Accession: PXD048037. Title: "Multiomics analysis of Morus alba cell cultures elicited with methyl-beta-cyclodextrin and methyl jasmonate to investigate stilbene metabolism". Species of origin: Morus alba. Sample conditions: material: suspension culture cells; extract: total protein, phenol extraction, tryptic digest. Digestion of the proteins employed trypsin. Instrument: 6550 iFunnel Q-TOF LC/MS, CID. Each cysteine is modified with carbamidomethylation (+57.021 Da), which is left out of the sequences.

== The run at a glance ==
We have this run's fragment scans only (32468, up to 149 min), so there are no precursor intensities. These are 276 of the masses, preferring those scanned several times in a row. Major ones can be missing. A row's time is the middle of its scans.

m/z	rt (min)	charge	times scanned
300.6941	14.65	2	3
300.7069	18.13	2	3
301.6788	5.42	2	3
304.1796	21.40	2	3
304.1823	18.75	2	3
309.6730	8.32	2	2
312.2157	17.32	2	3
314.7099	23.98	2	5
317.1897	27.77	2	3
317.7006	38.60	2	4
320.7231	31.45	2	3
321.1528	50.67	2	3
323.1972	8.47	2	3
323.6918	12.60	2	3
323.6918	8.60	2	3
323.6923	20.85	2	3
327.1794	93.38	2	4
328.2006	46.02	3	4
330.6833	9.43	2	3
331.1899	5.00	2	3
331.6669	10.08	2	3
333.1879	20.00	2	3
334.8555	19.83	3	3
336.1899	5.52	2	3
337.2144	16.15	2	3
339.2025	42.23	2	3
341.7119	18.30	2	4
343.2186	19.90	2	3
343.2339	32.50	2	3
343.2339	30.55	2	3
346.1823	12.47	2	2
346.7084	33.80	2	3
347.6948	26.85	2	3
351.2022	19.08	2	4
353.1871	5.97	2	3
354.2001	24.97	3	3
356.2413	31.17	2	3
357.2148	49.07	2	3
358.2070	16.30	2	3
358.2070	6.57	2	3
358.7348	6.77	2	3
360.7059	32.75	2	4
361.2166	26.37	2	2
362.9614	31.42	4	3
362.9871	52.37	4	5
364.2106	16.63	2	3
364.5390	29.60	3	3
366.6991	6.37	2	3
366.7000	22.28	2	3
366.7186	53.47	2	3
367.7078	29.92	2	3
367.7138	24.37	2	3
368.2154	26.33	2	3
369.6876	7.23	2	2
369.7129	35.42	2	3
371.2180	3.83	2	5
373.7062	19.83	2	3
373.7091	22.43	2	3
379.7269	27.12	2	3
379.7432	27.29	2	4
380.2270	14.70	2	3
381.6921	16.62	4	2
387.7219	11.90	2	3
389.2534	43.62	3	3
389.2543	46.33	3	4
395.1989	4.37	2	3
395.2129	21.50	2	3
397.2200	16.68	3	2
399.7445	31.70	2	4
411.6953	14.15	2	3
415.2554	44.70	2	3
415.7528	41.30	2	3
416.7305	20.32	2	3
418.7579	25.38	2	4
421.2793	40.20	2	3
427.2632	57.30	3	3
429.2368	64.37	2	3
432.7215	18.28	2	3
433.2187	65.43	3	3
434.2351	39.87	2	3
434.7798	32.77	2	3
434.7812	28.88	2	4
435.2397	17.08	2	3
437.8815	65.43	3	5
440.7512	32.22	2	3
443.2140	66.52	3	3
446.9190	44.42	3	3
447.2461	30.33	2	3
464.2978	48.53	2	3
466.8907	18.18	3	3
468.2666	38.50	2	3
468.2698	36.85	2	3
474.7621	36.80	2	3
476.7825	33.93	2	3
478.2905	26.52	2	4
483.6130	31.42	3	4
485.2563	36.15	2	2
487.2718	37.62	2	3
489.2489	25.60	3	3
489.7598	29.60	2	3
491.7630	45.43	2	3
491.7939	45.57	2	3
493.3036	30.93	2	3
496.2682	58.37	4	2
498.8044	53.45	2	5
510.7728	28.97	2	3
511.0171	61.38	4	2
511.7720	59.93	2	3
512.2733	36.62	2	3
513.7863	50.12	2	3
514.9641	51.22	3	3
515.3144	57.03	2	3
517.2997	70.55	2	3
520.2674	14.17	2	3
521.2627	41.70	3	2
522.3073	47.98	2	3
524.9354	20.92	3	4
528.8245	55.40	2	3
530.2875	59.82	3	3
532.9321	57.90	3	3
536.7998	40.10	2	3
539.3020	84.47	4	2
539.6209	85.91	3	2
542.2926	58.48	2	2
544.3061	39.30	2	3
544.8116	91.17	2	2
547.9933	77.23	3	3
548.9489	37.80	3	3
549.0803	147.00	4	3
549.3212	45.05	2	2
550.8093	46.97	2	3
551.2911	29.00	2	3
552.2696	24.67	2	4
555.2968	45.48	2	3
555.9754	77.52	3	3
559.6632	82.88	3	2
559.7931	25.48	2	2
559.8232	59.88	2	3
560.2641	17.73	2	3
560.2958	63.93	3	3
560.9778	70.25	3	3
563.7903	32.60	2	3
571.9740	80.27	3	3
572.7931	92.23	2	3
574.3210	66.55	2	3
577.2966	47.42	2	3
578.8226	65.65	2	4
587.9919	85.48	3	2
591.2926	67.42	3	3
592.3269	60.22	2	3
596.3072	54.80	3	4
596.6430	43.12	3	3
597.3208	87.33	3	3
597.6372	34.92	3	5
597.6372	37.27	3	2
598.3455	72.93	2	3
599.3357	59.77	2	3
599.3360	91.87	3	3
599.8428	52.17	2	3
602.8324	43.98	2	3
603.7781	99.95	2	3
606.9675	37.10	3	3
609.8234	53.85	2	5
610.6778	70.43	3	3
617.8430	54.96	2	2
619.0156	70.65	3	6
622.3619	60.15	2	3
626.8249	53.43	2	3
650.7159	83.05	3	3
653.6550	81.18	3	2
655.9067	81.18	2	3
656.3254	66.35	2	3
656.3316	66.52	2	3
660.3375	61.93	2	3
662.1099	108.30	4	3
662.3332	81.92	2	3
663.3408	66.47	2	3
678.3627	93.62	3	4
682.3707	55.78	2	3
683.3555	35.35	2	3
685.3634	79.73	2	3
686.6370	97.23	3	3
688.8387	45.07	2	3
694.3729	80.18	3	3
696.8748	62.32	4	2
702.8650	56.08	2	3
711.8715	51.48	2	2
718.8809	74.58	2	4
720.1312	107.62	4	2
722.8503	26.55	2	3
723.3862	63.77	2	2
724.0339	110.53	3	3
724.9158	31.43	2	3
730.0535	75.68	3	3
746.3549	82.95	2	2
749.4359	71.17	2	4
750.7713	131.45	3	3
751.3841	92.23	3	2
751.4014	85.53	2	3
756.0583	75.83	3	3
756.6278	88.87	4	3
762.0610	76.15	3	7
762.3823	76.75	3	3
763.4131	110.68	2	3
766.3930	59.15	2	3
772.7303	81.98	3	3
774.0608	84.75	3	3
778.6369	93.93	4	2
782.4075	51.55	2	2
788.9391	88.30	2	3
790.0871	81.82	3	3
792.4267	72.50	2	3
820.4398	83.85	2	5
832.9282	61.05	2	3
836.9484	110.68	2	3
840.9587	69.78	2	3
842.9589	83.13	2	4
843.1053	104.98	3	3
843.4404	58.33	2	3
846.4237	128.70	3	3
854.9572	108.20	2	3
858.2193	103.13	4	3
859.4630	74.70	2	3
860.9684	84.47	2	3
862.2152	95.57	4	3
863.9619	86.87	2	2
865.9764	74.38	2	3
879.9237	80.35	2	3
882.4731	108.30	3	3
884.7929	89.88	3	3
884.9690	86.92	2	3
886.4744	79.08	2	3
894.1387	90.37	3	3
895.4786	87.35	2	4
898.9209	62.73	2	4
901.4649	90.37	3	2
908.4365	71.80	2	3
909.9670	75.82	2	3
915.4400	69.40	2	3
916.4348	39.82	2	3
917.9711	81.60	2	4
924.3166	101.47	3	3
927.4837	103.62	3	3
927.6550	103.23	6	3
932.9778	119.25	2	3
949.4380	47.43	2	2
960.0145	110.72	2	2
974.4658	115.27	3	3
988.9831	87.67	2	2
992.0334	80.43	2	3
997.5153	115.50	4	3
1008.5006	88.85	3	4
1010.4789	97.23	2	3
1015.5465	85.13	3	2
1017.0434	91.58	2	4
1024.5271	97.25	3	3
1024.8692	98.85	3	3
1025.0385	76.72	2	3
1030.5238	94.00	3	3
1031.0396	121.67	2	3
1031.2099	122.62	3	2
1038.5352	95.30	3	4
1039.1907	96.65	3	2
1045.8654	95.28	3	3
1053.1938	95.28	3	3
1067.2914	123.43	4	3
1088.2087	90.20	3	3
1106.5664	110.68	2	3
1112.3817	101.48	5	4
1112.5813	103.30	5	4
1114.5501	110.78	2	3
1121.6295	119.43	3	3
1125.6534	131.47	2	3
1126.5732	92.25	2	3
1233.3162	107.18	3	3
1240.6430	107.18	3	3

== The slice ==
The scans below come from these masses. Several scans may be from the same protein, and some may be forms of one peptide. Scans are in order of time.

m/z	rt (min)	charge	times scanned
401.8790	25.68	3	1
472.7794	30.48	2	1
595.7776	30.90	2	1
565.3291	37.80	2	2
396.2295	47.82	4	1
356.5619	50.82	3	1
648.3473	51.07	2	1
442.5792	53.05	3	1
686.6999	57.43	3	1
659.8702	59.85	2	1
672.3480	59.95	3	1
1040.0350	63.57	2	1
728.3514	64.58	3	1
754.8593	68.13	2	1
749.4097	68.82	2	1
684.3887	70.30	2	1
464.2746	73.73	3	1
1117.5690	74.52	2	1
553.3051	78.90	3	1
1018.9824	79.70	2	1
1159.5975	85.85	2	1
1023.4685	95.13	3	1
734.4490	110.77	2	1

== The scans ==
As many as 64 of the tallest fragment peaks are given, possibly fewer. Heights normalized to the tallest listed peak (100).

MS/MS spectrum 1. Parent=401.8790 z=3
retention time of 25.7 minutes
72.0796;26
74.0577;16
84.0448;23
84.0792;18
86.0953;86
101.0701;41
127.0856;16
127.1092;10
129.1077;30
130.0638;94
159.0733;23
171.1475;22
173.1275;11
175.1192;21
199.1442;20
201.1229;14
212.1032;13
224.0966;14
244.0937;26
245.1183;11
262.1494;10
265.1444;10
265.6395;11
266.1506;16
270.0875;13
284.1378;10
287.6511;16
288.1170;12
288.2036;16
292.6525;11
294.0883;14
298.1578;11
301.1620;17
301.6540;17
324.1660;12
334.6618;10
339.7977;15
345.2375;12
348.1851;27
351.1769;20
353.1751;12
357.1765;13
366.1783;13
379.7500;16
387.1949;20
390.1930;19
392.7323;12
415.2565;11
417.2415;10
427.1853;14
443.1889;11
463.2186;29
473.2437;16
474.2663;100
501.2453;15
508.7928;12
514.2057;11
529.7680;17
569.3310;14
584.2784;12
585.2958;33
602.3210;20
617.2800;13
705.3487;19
Suggested sequence: AKDWTQGELR, high
Protein: NADH-cytochrome b5 reductase (L484_005844, W9QFK6, Morus notabilis)
Fragment annotation:
  175.1192 y1
  288.2036 y2
  417.2415 y3
  474.2663 y4
  602.3210 y5
  501.2453 b4
  301.6540 b5 2+
  585.2958 y5-NH3
  584.2784 b5-H2O
  84.0448 imm E-H2O
  86.0953 imm L/I
  101.0701 imm Q

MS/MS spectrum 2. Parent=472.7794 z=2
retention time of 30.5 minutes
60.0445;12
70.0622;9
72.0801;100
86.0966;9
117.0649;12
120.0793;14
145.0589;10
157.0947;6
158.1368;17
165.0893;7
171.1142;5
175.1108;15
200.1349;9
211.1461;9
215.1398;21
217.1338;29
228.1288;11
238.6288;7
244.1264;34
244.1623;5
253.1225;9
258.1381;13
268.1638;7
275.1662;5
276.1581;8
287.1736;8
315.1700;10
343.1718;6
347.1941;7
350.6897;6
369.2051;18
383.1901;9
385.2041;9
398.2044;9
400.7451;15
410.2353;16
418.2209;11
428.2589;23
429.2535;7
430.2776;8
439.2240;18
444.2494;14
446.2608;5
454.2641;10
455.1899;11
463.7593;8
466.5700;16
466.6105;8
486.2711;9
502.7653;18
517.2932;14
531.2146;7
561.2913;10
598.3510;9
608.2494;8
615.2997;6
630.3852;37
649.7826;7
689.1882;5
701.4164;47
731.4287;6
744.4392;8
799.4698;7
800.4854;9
Suggested sequence: SGVALVAAEK, high
Protein: glycine--tRNA ligase (L484_013137, W9RM55, Morus notabilis)
Fragment annotation:
  276.1581 y2
  347.1941 y3
  517.2932 y5
  630.3852 y6
  701.4164 y7
  800.4854 y8
  400.7451 y8 2+
  429.2535 y9 2+
  145.0589 b2
  244.1264 b3
  315.1700 b4
  428.2589 b5
  598.3510 b7
  410.2353 b5-H2O
  60.0445 a1
  117.0649 a2
  157.0947 internal GV
  72.0801 imm V
  86.0966 imm L/I

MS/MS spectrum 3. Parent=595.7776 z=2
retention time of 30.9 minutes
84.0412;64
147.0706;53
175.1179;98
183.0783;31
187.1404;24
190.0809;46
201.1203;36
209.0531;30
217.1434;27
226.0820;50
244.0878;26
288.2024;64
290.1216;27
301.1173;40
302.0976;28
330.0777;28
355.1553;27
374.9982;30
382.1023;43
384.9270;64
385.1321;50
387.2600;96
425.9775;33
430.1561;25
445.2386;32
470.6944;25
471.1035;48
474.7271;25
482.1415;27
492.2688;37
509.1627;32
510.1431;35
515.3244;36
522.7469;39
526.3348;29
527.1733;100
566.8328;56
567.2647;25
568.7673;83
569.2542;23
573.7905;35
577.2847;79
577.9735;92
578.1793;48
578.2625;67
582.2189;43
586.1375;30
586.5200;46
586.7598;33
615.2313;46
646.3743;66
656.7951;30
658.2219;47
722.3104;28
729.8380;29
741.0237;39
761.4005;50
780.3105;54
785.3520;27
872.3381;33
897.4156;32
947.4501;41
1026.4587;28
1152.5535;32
Suggested sequence: ENGEDMQVLR, very high
Protein: procollagen-proline 4-dioxygenase (L484_011286, W9SGN4, Morus notabilis)
Fragment annotation:
  175.1179 y1
  288.2024 y2
  515.3244 y4
  646.3743 y5
  761.4005 y6
  947.4501 y8
  301.1173 b3
  430.1561 b4
  522.7469 y9-NH3 2+
  226.0820 b2-H2O
  527.1733 b5-H2O
  658.2219 b6-H2O
  302.0976 internal GED

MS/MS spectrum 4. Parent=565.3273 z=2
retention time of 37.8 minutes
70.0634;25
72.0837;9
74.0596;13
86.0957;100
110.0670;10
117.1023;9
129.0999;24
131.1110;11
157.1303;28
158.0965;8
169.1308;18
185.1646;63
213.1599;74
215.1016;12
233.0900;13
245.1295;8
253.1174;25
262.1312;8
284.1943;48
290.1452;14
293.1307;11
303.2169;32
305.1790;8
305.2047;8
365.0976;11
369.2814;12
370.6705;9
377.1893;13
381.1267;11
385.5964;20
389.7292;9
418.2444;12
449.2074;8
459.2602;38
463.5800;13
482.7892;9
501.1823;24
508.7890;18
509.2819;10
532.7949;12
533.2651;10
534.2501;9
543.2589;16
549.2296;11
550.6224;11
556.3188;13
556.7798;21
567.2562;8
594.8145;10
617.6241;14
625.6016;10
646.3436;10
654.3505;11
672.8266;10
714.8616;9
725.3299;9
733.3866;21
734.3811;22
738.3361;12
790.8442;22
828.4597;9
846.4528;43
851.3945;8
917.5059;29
Suggested sequence: IVAISLDDRK, high
Protein: inorganic diphosphatase (L484_010420, W9QRG5, Morus notabilis)
Fragment annotation:
  303.2169 y2
  418.2444 y3
  533.2651 y4
  646.3436 y5
  733.3866 y6
  846.4528 y7
  917.5059 y8
  459.2602 y8 2+
  508.7890 y9 2+
  213.1599 b2
  284.1943 b3
  828.4597 y7-H2O
  185.1646 a2
  556.3188 precursor-H2O 2+
  72.0837 imm V
  86.0957 imm L/I

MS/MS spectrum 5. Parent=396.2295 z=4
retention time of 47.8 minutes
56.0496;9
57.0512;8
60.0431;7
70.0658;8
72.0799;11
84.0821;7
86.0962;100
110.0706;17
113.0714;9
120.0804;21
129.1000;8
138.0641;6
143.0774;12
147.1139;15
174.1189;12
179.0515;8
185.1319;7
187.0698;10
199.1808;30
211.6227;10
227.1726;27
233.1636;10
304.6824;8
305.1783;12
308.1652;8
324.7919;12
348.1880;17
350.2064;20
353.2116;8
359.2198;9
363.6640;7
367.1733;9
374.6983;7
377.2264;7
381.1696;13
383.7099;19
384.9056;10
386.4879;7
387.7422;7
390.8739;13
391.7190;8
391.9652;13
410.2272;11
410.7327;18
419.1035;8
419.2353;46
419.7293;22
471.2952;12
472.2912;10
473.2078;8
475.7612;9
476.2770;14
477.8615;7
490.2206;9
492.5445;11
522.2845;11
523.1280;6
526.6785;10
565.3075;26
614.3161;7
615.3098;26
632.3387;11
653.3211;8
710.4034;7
Suggested sequence: QKLDFLAASHPNLK, high
Protein: NADH-cytochrome b5 reductase (L484_005844, W9QFK6, Morus notabilis)
Fragment annotation:
  147.1139 y1
  471.2952 y4
  304.6824 y5 2+
  383.7099 y7 2+
  419.2353 y8 2+
  632.3387 b5
  410.2272 y8-H2O 2+
  120.0804 b2-H2O 2+
  615.3098 b5-NH3
  308.1652 b5-NH3 2+
  391.7190 precursor-H2O 4+
  391.9652 precursor-NH3 4+
  367.1733 internal AASH
  70.0658 imm P
  84.0821 imm K-NH3
  86.0962 imm L/I
  110.0706 imm H

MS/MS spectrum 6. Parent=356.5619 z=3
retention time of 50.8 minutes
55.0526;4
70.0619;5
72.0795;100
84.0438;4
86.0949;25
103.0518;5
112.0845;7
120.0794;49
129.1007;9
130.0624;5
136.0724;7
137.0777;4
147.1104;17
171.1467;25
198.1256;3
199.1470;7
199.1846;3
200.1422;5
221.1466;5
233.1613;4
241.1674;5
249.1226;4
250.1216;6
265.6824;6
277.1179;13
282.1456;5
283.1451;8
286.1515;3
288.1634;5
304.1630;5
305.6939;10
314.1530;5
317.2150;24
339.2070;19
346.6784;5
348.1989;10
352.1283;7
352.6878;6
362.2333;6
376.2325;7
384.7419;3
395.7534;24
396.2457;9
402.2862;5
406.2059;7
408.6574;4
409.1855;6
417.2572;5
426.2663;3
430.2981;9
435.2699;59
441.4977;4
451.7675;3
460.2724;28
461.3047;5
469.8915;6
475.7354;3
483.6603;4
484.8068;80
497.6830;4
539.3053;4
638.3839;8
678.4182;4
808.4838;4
Suggested sequence: VVRPWLGLK, very high
Protein: Putative protease Do-like 14 (L484_006670, W9RQ48, Morus notabilis)
Fragment annotation:
  147.1104 y1
  317.2150 y3
  430.2981 y4
  435.2699 y7 2+
  484.8068 y8 2+
  199.1470 b2
  638.3839 b5
  376.2325 b6 2+
  808.4838 b7
  129.1007 y1-H2O
  171.1467 a2
  539.3053 internal VRPW
  72.0795 imm V
  86.0949 imm L/I

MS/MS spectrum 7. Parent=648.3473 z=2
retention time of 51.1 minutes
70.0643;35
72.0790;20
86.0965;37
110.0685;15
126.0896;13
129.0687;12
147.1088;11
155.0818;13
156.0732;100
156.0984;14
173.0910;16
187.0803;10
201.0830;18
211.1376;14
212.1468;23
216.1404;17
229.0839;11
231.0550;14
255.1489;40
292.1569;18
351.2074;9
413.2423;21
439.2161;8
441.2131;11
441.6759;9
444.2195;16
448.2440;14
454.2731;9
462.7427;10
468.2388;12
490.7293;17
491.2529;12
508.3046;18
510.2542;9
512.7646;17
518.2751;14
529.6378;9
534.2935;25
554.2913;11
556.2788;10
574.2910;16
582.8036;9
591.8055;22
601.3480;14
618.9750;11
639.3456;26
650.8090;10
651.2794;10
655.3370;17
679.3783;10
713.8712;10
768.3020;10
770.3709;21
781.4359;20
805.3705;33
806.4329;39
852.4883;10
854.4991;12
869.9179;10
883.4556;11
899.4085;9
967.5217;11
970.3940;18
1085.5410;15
Suggested sequence: IPTTIDVATEVH, very high
Protein: Elongation factor Tu (L484_015633, W9R8N7, Morus notabilis)
Fragment annotation:
  255.1489 y2
  556.2788 y5
  655.3370 y6
  770.3709 y7
  883.4556 y8
  1085.5410 y10
  591.8055 y11 2+
  413.2423 b4
  582.8036 y11-H2O 2+
  508.3046 b5-H2O
  639.3456 precursor-H2O 2+
  70.0643 imm P
  72.0790 imm V
  86.0965 imm L/I
  110.0685 imm H

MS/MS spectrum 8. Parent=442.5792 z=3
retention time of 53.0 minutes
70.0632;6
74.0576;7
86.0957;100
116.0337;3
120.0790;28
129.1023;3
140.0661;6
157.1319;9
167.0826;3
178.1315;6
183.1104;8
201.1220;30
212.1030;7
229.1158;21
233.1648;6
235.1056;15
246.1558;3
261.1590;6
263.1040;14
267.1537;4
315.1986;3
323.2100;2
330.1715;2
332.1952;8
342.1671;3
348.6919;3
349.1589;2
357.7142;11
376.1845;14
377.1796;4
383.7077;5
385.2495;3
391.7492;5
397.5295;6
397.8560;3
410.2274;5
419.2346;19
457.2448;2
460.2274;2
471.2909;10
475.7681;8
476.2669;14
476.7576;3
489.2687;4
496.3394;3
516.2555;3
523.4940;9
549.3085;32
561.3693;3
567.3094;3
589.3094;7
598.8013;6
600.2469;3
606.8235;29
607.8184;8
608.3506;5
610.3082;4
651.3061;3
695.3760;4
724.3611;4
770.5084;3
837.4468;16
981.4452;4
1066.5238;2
Compared with scan 5, the neutral mass is about 256.17 Da lighter. Shared peaks include scan 5's y4, y7 2+ and y8 2+.
Suggested sequence: LDFLAASHPNLK, very high
Protein: NADH-cytochrome b5 reductase (L484_005844, W9QFK6, Morus notabilis)
Fragment annotation:
  471.2909 y4
  608.3506 y5
  695.3760 y6
  383.7077 y7 2+
  837.4468 y8
  419.2346 y8 2+
  475.7681 y9 2+
  549.3085 y10 2+
  606.8235 y11 2+
  229.1158 b2
  376.1845 b3
  489.2687 b4
  1066.5238 b10
  129.1023 y1-H2O
  410.2274 y8-H2O 2+
  201.1220 a2
  212.1030 internal PN
  233.1648 internal FL-CO
  261.1590 internal FL
  332.1952 internal FLA
  349.1589 internal HPN
  70.0632 imm P
  86.0957 imm L/I
  120.0790 imm F

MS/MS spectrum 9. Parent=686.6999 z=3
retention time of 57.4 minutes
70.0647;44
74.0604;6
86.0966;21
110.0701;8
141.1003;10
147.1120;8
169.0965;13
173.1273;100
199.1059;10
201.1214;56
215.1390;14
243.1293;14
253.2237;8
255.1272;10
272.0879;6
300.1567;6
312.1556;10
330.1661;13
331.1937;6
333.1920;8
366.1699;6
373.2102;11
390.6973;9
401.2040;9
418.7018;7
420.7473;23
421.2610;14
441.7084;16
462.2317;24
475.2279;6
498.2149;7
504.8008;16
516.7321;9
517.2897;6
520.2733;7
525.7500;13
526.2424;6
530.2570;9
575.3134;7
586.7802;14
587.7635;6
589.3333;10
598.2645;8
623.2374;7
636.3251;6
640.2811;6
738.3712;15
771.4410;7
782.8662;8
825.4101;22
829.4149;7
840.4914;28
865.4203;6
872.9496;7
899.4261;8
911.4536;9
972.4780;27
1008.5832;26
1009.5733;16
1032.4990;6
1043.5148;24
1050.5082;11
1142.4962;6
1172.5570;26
Suggested sequence: unidentified

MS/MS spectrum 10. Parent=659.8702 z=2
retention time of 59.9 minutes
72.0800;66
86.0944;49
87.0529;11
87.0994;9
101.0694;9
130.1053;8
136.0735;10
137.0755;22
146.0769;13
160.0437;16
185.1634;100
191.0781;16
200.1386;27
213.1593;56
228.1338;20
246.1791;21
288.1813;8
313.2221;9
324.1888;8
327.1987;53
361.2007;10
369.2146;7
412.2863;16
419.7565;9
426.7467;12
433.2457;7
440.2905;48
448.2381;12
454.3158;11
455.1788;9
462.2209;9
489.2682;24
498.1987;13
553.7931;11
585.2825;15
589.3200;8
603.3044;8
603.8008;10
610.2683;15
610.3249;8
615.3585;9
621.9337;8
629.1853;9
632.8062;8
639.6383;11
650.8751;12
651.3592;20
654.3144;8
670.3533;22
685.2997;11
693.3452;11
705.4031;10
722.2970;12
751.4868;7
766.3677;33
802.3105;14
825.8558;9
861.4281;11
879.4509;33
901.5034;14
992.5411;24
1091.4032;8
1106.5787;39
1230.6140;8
Suggested sequence: VINLLYNAGDVK, very high
Protein: Nudix hydrolase 3 (L484_004408, W9RW18, Morus notabilis)
Fragment annotation:
  246.1791 y2
  361.2007 y3
  489.2682 y5
  603.3044 y6
  766.3677 y7
  879.4509 y8
  992.5411 y9
  1106.5787 y10
  553.7931 y10 2+
  610.3249 y11 2+
  213.1593 b2
  327.1987 b3
  440.2905 b4
  901.5034 b8
  861.4281 y8-H2O
  185.1634 a2
  412.2863 a4
  650.8751 precursor-H2O 2+
  651.3592 precursor-NH3 2+
  200.1386 internal IN-CO
  228.1338 internal IN
  72.0800 imm V
  86.0944 imm L/I
  136.0735 imm Y
  87.0994 imm L/I 13C

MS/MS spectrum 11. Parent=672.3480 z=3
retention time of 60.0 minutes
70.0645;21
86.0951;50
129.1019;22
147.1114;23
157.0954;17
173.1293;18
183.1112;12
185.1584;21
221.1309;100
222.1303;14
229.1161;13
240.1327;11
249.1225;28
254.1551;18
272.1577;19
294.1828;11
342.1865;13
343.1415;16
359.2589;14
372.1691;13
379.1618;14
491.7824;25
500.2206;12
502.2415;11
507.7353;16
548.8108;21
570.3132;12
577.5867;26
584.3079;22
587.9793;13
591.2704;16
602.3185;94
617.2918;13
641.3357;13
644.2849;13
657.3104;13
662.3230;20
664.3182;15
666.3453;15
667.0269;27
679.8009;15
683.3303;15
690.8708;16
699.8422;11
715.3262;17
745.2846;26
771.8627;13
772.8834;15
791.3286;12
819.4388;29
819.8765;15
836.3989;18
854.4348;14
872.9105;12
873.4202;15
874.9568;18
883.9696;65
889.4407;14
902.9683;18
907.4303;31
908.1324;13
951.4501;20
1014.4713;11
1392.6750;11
Suggested sequence: TFEGTVVNADVHSDIAIVK, high
Protein: Putative protease Do-like 14 (L484_006670, W9RQ48, Morus notabilis)
Fragment annotation:
  147.1114 y1
  359.2589 y3
  548.8108 y10 2+
  584.3079 y11 2+
  641.3357 y12 2+
  690.8708 y13 2+
  819.4388 y16 2+
  883.9696 y17 2+
  249.1225 b2
  129.1019 y1-H2O
  874.9568 y17-H2O 2+
  617.2918 b6-H2O
  819.8765 b16-H2O 2+
  221.1309 a2
  666.3453 precursor-H2O 3+
  86.0951 imm L/I

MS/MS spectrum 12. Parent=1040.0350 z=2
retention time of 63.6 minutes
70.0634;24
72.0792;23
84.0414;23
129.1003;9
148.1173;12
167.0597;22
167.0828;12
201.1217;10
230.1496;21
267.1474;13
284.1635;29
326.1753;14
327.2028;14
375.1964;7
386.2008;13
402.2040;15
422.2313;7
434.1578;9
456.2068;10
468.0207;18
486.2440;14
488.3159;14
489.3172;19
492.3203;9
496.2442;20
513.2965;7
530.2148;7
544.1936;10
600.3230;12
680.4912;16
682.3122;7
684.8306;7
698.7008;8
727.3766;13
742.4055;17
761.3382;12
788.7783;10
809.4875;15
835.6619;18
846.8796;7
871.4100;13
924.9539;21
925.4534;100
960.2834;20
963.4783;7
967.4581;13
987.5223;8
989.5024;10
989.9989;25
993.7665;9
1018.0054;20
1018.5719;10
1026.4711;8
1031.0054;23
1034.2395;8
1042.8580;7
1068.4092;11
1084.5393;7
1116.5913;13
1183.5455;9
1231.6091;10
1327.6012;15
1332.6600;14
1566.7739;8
Suggested sequence: TKPSVSFTDEEIQELTVR, high
Protein: Malate dehydrogenase (L484_015952, W9QNR6, Morus notabilis)
Fragment annotation:
  488.3159 y4
  1116.5913 y9
  1231.6091 y10
  1332.6600 y11
  1566.7739 y13
  925.4534 y16 2+
  989.5024 y17 2+
  230.1496 b2
  327.2028 b3
  513.2965 b5
  963.4783 b9
  70.0634 imm P
  72.0792 imm V

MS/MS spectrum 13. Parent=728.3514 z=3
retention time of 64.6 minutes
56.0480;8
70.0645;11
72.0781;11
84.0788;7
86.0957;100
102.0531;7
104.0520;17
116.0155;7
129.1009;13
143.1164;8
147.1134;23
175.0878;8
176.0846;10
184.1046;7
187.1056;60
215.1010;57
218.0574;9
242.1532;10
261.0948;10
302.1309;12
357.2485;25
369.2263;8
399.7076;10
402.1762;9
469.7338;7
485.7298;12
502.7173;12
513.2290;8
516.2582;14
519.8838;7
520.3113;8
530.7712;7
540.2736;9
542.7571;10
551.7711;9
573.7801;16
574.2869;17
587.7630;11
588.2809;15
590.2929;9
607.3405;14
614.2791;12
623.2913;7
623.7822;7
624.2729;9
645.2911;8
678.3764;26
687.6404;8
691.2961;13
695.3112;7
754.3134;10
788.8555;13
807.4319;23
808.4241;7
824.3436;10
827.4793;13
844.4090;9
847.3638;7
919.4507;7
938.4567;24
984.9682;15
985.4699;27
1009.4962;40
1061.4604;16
Suggested sequence: unidentified

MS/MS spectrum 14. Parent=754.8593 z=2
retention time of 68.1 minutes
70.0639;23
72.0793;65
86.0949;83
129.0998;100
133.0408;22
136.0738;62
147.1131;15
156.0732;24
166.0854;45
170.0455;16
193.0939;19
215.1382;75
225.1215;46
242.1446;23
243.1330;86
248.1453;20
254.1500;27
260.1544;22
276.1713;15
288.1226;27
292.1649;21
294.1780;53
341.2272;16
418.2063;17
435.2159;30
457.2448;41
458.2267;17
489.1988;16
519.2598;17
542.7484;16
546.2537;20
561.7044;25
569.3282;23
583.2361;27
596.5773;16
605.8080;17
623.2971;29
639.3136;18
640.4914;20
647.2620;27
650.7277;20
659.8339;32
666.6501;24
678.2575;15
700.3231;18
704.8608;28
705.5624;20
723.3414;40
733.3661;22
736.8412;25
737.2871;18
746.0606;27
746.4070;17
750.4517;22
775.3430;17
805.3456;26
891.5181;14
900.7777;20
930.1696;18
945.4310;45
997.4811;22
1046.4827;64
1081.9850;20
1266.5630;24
Suggested sequence: ELGYTEEMVYKF, high
Protein: NADH-cytochrome b5 reductase (L484_005844, W9QFK6, Morus notabilis)
Fragment annotation:
  166.0854 y1
  294.1780 y2
  457.2448 y3
  945.4310 y7
  1046.4827 y8
  1266.5630 y10
  243.1330 b2
  276.1713 y2-H2O
  225.1215 b2-H2O
  546.2537 b5-H2O
  215.1382 a2
  489.1988 internal EEMV
  72.0793 imm V
  86.0949 imm L/I
  136.0738 imm Y

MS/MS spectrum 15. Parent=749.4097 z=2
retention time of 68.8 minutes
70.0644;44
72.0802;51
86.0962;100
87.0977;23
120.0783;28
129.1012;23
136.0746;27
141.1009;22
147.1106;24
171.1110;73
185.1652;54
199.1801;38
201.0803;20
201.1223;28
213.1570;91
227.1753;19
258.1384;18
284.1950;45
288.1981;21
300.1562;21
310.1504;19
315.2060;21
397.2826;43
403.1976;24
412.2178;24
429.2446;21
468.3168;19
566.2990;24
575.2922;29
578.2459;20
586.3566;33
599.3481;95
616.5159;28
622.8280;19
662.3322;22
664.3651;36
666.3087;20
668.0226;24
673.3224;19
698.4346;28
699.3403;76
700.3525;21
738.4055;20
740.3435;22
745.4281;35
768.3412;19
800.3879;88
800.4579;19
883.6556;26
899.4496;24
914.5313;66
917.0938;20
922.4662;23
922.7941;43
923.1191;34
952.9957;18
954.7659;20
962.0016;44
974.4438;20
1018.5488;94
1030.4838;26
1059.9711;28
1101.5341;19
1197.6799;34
Suggested sequence: GILIAMVTPGSPADR, very high
Protein: Putative protease Do-like 14 (L484_006670, W9RQ48, Morus notabilis)
Fragment annotation:
  699.3403 y7
  800.3879 y8
  899.4496 y9
  1030.4838 y10
  1101.5341 y11
  664.3651 y13 2+
  171.1110 b2
  284.1950 b3
  397.2826 b4
  468.3168 b5
  599.3481 b6
  698.4346 b7
  403.1976 internal AMVT
  70.0644 imm P
  72.0802 imm V
  86.0962 imm L/I

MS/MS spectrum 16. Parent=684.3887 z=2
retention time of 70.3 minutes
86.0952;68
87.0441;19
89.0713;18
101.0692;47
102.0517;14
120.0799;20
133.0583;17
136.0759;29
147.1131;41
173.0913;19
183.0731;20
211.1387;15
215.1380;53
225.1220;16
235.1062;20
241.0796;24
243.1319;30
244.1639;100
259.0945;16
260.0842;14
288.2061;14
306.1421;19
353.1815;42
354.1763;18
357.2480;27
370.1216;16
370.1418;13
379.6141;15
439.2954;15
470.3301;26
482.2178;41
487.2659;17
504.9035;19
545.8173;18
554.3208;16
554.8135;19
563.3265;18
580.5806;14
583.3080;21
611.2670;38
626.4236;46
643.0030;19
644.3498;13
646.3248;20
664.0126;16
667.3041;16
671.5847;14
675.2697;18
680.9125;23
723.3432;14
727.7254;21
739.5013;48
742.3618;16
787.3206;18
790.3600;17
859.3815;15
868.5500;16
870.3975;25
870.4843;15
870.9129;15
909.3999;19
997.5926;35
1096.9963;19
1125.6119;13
Suggested sequence: ELQEELGVILPK, high
Protein: Nudix hydrolase 3 (L484_004408, W9RW18, Morus notabilis)
Fragment annotation:
  147.1131 y1
  244.1639 y2
  357.2480 y3
  470.3301 y4
  626.4236 y6
  739.5013 y7
  868.5500 y8
  997.5926 y9
  563.3265 y10 2+
  243.1319 b2
  742.3618 b6
  554.3208 y10-H2O 2+
  554.8135 y10-NH3 2+
  225.1220 b2-H2O
  353.1815 b3-H2O
  482.2178 b4-H2O
  611.2670 b5-H2O
  215.1380 a2
  86.0952 imm L/I
  101.0692 imm Q

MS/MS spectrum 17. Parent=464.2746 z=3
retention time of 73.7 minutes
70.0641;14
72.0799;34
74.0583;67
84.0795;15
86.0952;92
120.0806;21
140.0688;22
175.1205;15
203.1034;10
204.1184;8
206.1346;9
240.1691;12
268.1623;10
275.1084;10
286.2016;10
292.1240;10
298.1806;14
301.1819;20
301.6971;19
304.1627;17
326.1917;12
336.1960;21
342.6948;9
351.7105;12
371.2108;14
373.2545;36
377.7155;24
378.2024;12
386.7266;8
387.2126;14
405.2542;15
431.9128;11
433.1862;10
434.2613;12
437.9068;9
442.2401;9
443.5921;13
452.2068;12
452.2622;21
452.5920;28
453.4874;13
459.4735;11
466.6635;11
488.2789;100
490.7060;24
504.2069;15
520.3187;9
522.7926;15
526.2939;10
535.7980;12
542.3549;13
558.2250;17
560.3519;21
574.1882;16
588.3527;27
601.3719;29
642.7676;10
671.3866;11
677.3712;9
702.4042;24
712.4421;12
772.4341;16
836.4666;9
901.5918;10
Suggested sequence: K(+43.01)LFGVTTLDVVR, moderate or (+43.01)-KLFGVTTLDVVR, very low
Too few site-determining ions to place the modification firmly.
Protein: Malate dehydrogenase (L484_015952, W9QNR6, Morus notabilis)
Fragment annotation (top candidate):
  175.1205 y1
  373.2545 y3
  488.2789 y4
  601.3719 y5
  301.1819 y5 2+
  702.4042 y6
  351.7105 y6 2+
  588.3527 b5
  452.2622 b8 2+
  268.1623 b2-NH3
  671.3866 b6-H2O
  336.1960 b6-H2O 2+
  772.4341 b7-H2O
  386.7266 b7-H2O 2+
  387.2126 b7-NH3 2+
  560.3519 a5
  203.1034 internal TT
  304.1627 internal FGV
  72.0799 imm V
  86.0952 imm L/I
  120.0806 imm F

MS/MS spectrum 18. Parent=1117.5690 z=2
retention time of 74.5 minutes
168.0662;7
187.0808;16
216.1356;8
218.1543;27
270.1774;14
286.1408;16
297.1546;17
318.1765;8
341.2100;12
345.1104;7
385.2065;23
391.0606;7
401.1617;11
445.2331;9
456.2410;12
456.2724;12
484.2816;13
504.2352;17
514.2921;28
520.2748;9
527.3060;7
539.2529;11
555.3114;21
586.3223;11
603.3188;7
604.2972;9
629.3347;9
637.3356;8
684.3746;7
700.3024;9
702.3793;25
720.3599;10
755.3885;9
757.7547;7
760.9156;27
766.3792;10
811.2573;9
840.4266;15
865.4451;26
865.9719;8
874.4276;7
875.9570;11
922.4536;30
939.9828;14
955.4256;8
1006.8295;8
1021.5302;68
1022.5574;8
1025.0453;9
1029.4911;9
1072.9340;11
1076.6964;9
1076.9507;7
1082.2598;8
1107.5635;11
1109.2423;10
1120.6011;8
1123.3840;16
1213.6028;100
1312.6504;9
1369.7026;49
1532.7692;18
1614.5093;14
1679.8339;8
Suggested sequence: VDAVVAFYGVPSSELADPAQAK, very high
Protein: Protein usf (L484_011926, W9QIC5, Morus notabilis)
Fragment annotation:
  218.1543 y2
  514.2921 y5
  629.3347 y6
  1213.6028 y12
  1312.6504 y13
  1369.7026 y14
  1532.7692 y15
  1679.8339 y16
  840.4266 y16 2+
  286.1408 b3
  385.2065 b4
  484.2816 b5
  555.3114 b6
  702.3793 b7
  865.4451 b8
  922.4536 b9
  1021.5302 b10
  684.3746 b7-H2O
  297.1546 internal PAQ

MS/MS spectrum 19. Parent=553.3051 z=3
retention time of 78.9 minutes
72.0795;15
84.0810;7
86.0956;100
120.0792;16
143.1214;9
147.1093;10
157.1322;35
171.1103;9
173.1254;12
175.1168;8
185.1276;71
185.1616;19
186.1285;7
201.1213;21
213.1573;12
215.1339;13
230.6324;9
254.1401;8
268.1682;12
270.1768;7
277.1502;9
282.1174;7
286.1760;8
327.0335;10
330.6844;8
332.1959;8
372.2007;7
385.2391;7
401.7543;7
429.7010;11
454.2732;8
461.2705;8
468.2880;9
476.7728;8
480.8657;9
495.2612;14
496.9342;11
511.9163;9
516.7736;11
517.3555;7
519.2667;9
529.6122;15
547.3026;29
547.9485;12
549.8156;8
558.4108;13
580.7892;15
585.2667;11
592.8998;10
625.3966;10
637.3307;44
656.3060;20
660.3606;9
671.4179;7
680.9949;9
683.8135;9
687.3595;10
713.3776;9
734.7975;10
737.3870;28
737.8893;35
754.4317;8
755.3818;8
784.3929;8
Suggested sequence: ALTVIEYLVAHGSER, very high
Protein: ENTH domain-containing protein (L484_019545, W9RS28, Morus notabilis)
Fragment annotation:
  175.1168 y1
  585.2667 y5
  656.3060 y6
  755.3818 y7
  580.7892 y10 2+
  637.3307 y11 2+
  737.3870 y13 2+
  185.1276 b2
  286.1760 b3
  385.2391 b4
  268.1682 b3-H2O
  157.1322 a2
  547.3026 precursor-H2O 3+
  171.1103 internal VA
  201.1213 internal TV
  213.1573 internal VI
  282.1174 internal HGS
  72.0795 imm V
  86.0956 imm L/I
  186.1285 b2 13C
  737.8893 y13 2+ 13C

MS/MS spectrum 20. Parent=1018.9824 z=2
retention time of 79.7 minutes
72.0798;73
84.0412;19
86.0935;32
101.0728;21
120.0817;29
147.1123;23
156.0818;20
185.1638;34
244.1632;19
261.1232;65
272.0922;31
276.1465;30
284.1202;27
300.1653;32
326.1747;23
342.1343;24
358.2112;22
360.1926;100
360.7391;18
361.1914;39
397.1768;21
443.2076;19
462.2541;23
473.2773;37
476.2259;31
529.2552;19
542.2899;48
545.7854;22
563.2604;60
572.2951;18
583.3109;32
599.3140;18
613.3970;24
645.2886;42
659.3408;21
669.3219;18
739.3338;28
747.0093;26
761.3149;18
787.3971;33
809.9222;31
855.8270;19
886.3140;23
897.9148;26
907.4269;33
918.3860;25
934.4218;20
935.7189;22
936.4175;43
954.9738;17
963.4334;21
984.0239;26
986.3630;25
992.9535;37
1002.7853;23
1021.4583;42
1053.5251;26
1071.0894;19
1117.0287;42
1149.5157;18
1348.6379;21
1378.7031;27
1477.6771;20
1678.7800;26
Suggested sequence: (+42.01)-AFVISEAQQSFSHSEAEK, very high
Protein: Uncharacterized protein (L484_020297, W9R2Z9, Morus notabilis)
Fragment annotation:
  147.1123 y1
  476.2259 y4
  563.2604 y5
  934.4218 y8
  1021.4583 y9
  1149.5157 y10
  1348.6379 y12
  1477.6771 y13
  739.3338 y13 2+
  261.1232 b2
  360.1926 b3
  473.2773 b4
  542.2899 b5-H2O
  72.0798 imm V
  86.0935 imm L/I
  120.0817 imm F

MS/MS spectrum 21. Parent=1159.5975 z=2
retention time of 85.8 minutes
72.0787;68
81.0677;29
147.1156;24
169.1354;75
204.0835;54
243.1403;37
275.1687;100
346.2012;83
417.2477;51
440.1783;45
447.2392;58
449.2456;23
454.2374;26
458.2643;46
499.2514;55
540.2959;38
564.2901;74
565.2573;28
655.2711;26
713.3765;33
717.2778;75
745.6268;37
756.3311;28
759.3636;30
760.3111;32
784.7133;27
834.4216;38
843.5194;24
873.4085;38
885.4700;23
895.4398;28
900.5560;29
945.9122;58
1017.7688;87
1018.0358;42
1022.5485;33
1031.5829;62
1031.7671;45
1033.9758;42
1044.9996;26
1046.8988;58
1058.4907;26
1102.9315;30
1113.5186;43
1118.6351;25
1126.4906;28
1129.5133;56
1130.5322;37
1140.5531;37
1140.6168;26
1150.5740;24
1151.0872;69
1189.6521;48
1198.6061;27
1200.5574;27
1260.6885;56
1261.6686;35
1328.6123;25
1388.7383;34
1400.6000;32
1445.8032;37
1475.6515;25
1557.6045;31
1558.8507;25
Suggested sequence: SPVNTTCLGQAASMGSLLLAAGAK, very high
Protein: ATP-dependent Clp protease proteolytic subunit (L484_018097, W9QVJ2, Morus notabilis)
Fragment annotation:
  147.1156 y1
  275.1687 y3
  346.2012 y4
  417.2477 y5
  843.5194 y9
  900.5560 y10
  1031.5829 y11
  1118.6351 y12
  1189.6521 y13
  1260.6885 y14
  1388.7383 y15
  1445.8032 y16
  1558.8507 y17
  1018.0358 y21 2+
  499.2514 b5
  760.3111 b7
  873.4085 b8
  1058.4907 b10
  1129.5133 b11
  1200.5574 b12
  1475.6515 b15
  1400.6000 b14-H2O
  1150.5740 precursor-H2O 2+
  1151.0872 precursor-NH3 2+
  72.0787 imm V

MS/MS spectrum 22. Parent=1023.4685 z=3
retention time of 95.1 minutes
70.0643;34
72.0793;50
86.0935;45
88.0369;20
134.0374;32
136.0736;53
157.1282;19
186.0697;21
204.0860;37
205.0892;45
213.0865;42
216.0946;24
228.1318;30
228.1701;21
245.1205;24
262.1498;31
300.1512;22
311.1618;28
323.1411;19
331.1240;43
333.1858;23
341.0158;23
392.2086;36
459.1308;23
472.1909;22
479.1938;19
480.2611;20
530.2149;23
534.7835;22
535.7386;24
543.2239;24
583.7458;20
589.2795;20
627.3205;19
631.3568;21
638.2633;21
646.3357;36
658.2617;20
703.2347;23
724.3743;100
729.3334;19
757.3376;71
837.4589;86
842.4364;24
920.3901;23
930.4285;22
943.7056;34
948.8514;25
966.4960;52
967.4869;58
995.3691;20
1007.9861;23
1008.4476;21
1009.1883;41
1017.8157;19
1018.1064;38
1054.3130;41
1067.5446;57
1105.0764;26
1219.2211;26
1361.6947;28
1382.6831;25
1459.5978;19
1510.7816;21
Suggested sequence: ALDGDADVYECSYVQSDLTELPFFASR, very high
Protein: Malate dehydrogenase (L484_015952, W9QNR6, Morus notabilis)
Fragment annotation:
  262.1498 y2
  333.1858 y3
  480.2611 y4
  627.3205 y5
  724.3743 y6
  837.4589 y7
  966.4960 y8
  1067.5446 y9
  1382.6831 y12
  300.1512 b3
  658.2617 b7
  757.3376 b8
  920.3901 b9
  245.1205 y2-NH3
  729.3334 a8
  331.1240 internal QSD
  70.0643 imm P
  72.0793 imm V
  86.0935 imm L/I
  136.0736 imm Y

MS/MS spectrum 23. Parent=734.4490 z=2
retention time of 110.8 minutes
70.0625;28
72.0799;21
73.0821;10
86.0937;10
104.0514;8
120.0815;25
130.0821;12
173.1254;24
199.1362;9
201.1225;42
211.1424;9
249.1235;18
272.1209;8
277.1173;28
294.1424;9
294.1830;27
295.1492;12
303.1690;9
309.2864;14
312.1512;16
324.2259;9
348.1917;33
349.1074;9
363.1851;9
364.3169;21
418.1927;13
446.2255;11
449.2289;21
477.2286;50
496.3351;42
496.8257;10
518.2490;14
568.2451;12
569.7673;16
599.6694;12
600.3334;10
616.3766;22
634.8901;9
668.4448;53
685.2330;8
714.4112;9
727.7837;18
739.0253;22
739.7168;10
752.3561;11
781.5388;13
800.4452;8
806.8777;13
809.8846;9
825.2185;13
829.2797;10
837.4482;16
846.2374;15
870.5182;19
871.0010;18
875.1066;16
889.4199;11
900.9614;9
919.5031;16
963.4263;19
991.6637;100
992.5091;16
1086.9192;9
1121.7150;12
Suggested sequence: SIFEPLLPLILGR, high
Protein: Reticulon-4-interacting protein 1 (L484_012169, W9RFJ4, Morus notabilis)
Fragment annotation:
  668.4448 y6
  781.5388 y7
  991.6637 y9
  496.3351 y9 2+
  201.1225 b2
  348.1917 b3
  477.2286 b4
  800.4452 b7
  173.1254 a2
  324.2259 internal PLL
  70.0625 imm P
  86.0937 imm L/I
  120.0815 imm F

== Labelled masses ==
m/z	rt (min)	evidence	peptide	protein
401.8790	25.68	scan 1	AKDWTQGELR	NADH-cytochrome b5 reductase (W9QFK6)
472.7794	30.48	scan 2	SGVALVAAEK	glycine--tRNA ligase (W9RM55)
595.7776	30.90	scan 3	ENGEDMQVLR	procollagen-proline 4-dioxygenase (W9SGN4)
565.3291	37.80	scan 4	IVAISLDDRK	inorganic diphosphatase (W9QRG5)
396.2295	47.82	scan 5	QKLDFLAASHPNLK	NADH-cytochrome b5 reductase (W9QFK6)
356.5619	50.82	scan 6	VVRPWLGLK	Putative protease Do-like 14 (W9RQ48)
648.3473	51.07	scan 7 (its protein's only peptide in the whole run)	IPTTIDVATEVH	Elongation factor Tu (W9R8N7) (rests on one peptide)
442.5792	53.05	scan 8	LDFLAASHPNLK	NADH-cytochrome b5 reductase (W9QFK6)
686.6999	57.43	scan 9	unassigned	-
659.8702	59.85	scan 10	VINLLYNAGDVK	Nudix hydrolase 3 (W9RW18)
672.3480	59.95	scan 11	TFEGTVVNADVHSDIAIVK	Putative protease Do-like 14 (W9RQ48)
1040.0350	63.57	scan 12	TKPSVSFTDEEIQELTVR	Malate dehydrogenase (W9QNR6)
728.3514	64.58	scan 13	unassigned	-
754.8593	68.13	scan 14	ELGYTEEMVYKF	NADH-cytochrome b5 reductase (W9QFK6)
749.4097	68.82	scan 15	GILIAMVTPGSPADR	Putative protease Do-like 14 (W9RQ48)
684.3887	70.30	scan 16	ELQEELGVILPK	Nudix hydrolase 3 (W9RW18)
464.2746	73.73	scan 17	K(+43.01)LFGVTTLDVVR (site uncertain)	Malate dehydrogenase (W9QNR6)
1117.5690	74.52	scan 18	VDAVVAFYGVPSSELADPAQAK	Protein usf (W9QIC5)
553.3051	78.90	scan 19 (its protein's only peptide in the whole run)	ALTVIEYLVAHGSER	ENTH domain-containing protein (W9RS28) (rests on one peptide)
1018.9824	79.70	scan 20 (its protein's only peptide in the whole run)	(+42.01)-AFVISEAQQSFSHSEAEK	Uncharacterized protein (W9R2Z9) (rests on one peptide)
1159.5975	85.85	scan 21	SPVNTTCLGQAASMGSLLLAAGAK	ATP-dependent Clp protease proteolytic subunit (W9QVJ2)
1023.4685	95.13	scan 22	ALDGDADVYECSYVQSDLTELPFFASR	Malate dehydrogenase (W9QNR6)
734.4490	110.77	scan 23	SIFEPLLPLILGR	Reticulon-4-interacting protein 1 (W9RFJ4)

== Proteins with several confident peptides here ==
- Scans 1, 5, 8 and 14: 4 peptides of NADH-cytochrome b5 reductase (L484_005844, W9QFK6, Morus notabilis). These scans cover residues 252-265, 319-328 and 333-344 of its 344 residues.
- Scans 6, 11 and 15: 3 peptides of Putative protease Do-like 14 (L484_006670, W9RQ48, Morus notabilis). These scans cover residues 153-171, 291-299 and 324-338 of its 398 residues.
- Scans 10 and 16: 2 peptides of Nudix hydrolase 3 (L484_004408, W9RW18, Morus notabilis). These scans cover residues 85-96 and 519-530 of its 800 residues.
- Scans 12, 17 and 22: 3 peptides of Malate dehydrogenase (L484_015952, W9QNR6, Morus notabilis). These scans cover residues 218-229, 265-282 and 318-344 of its 396 residues.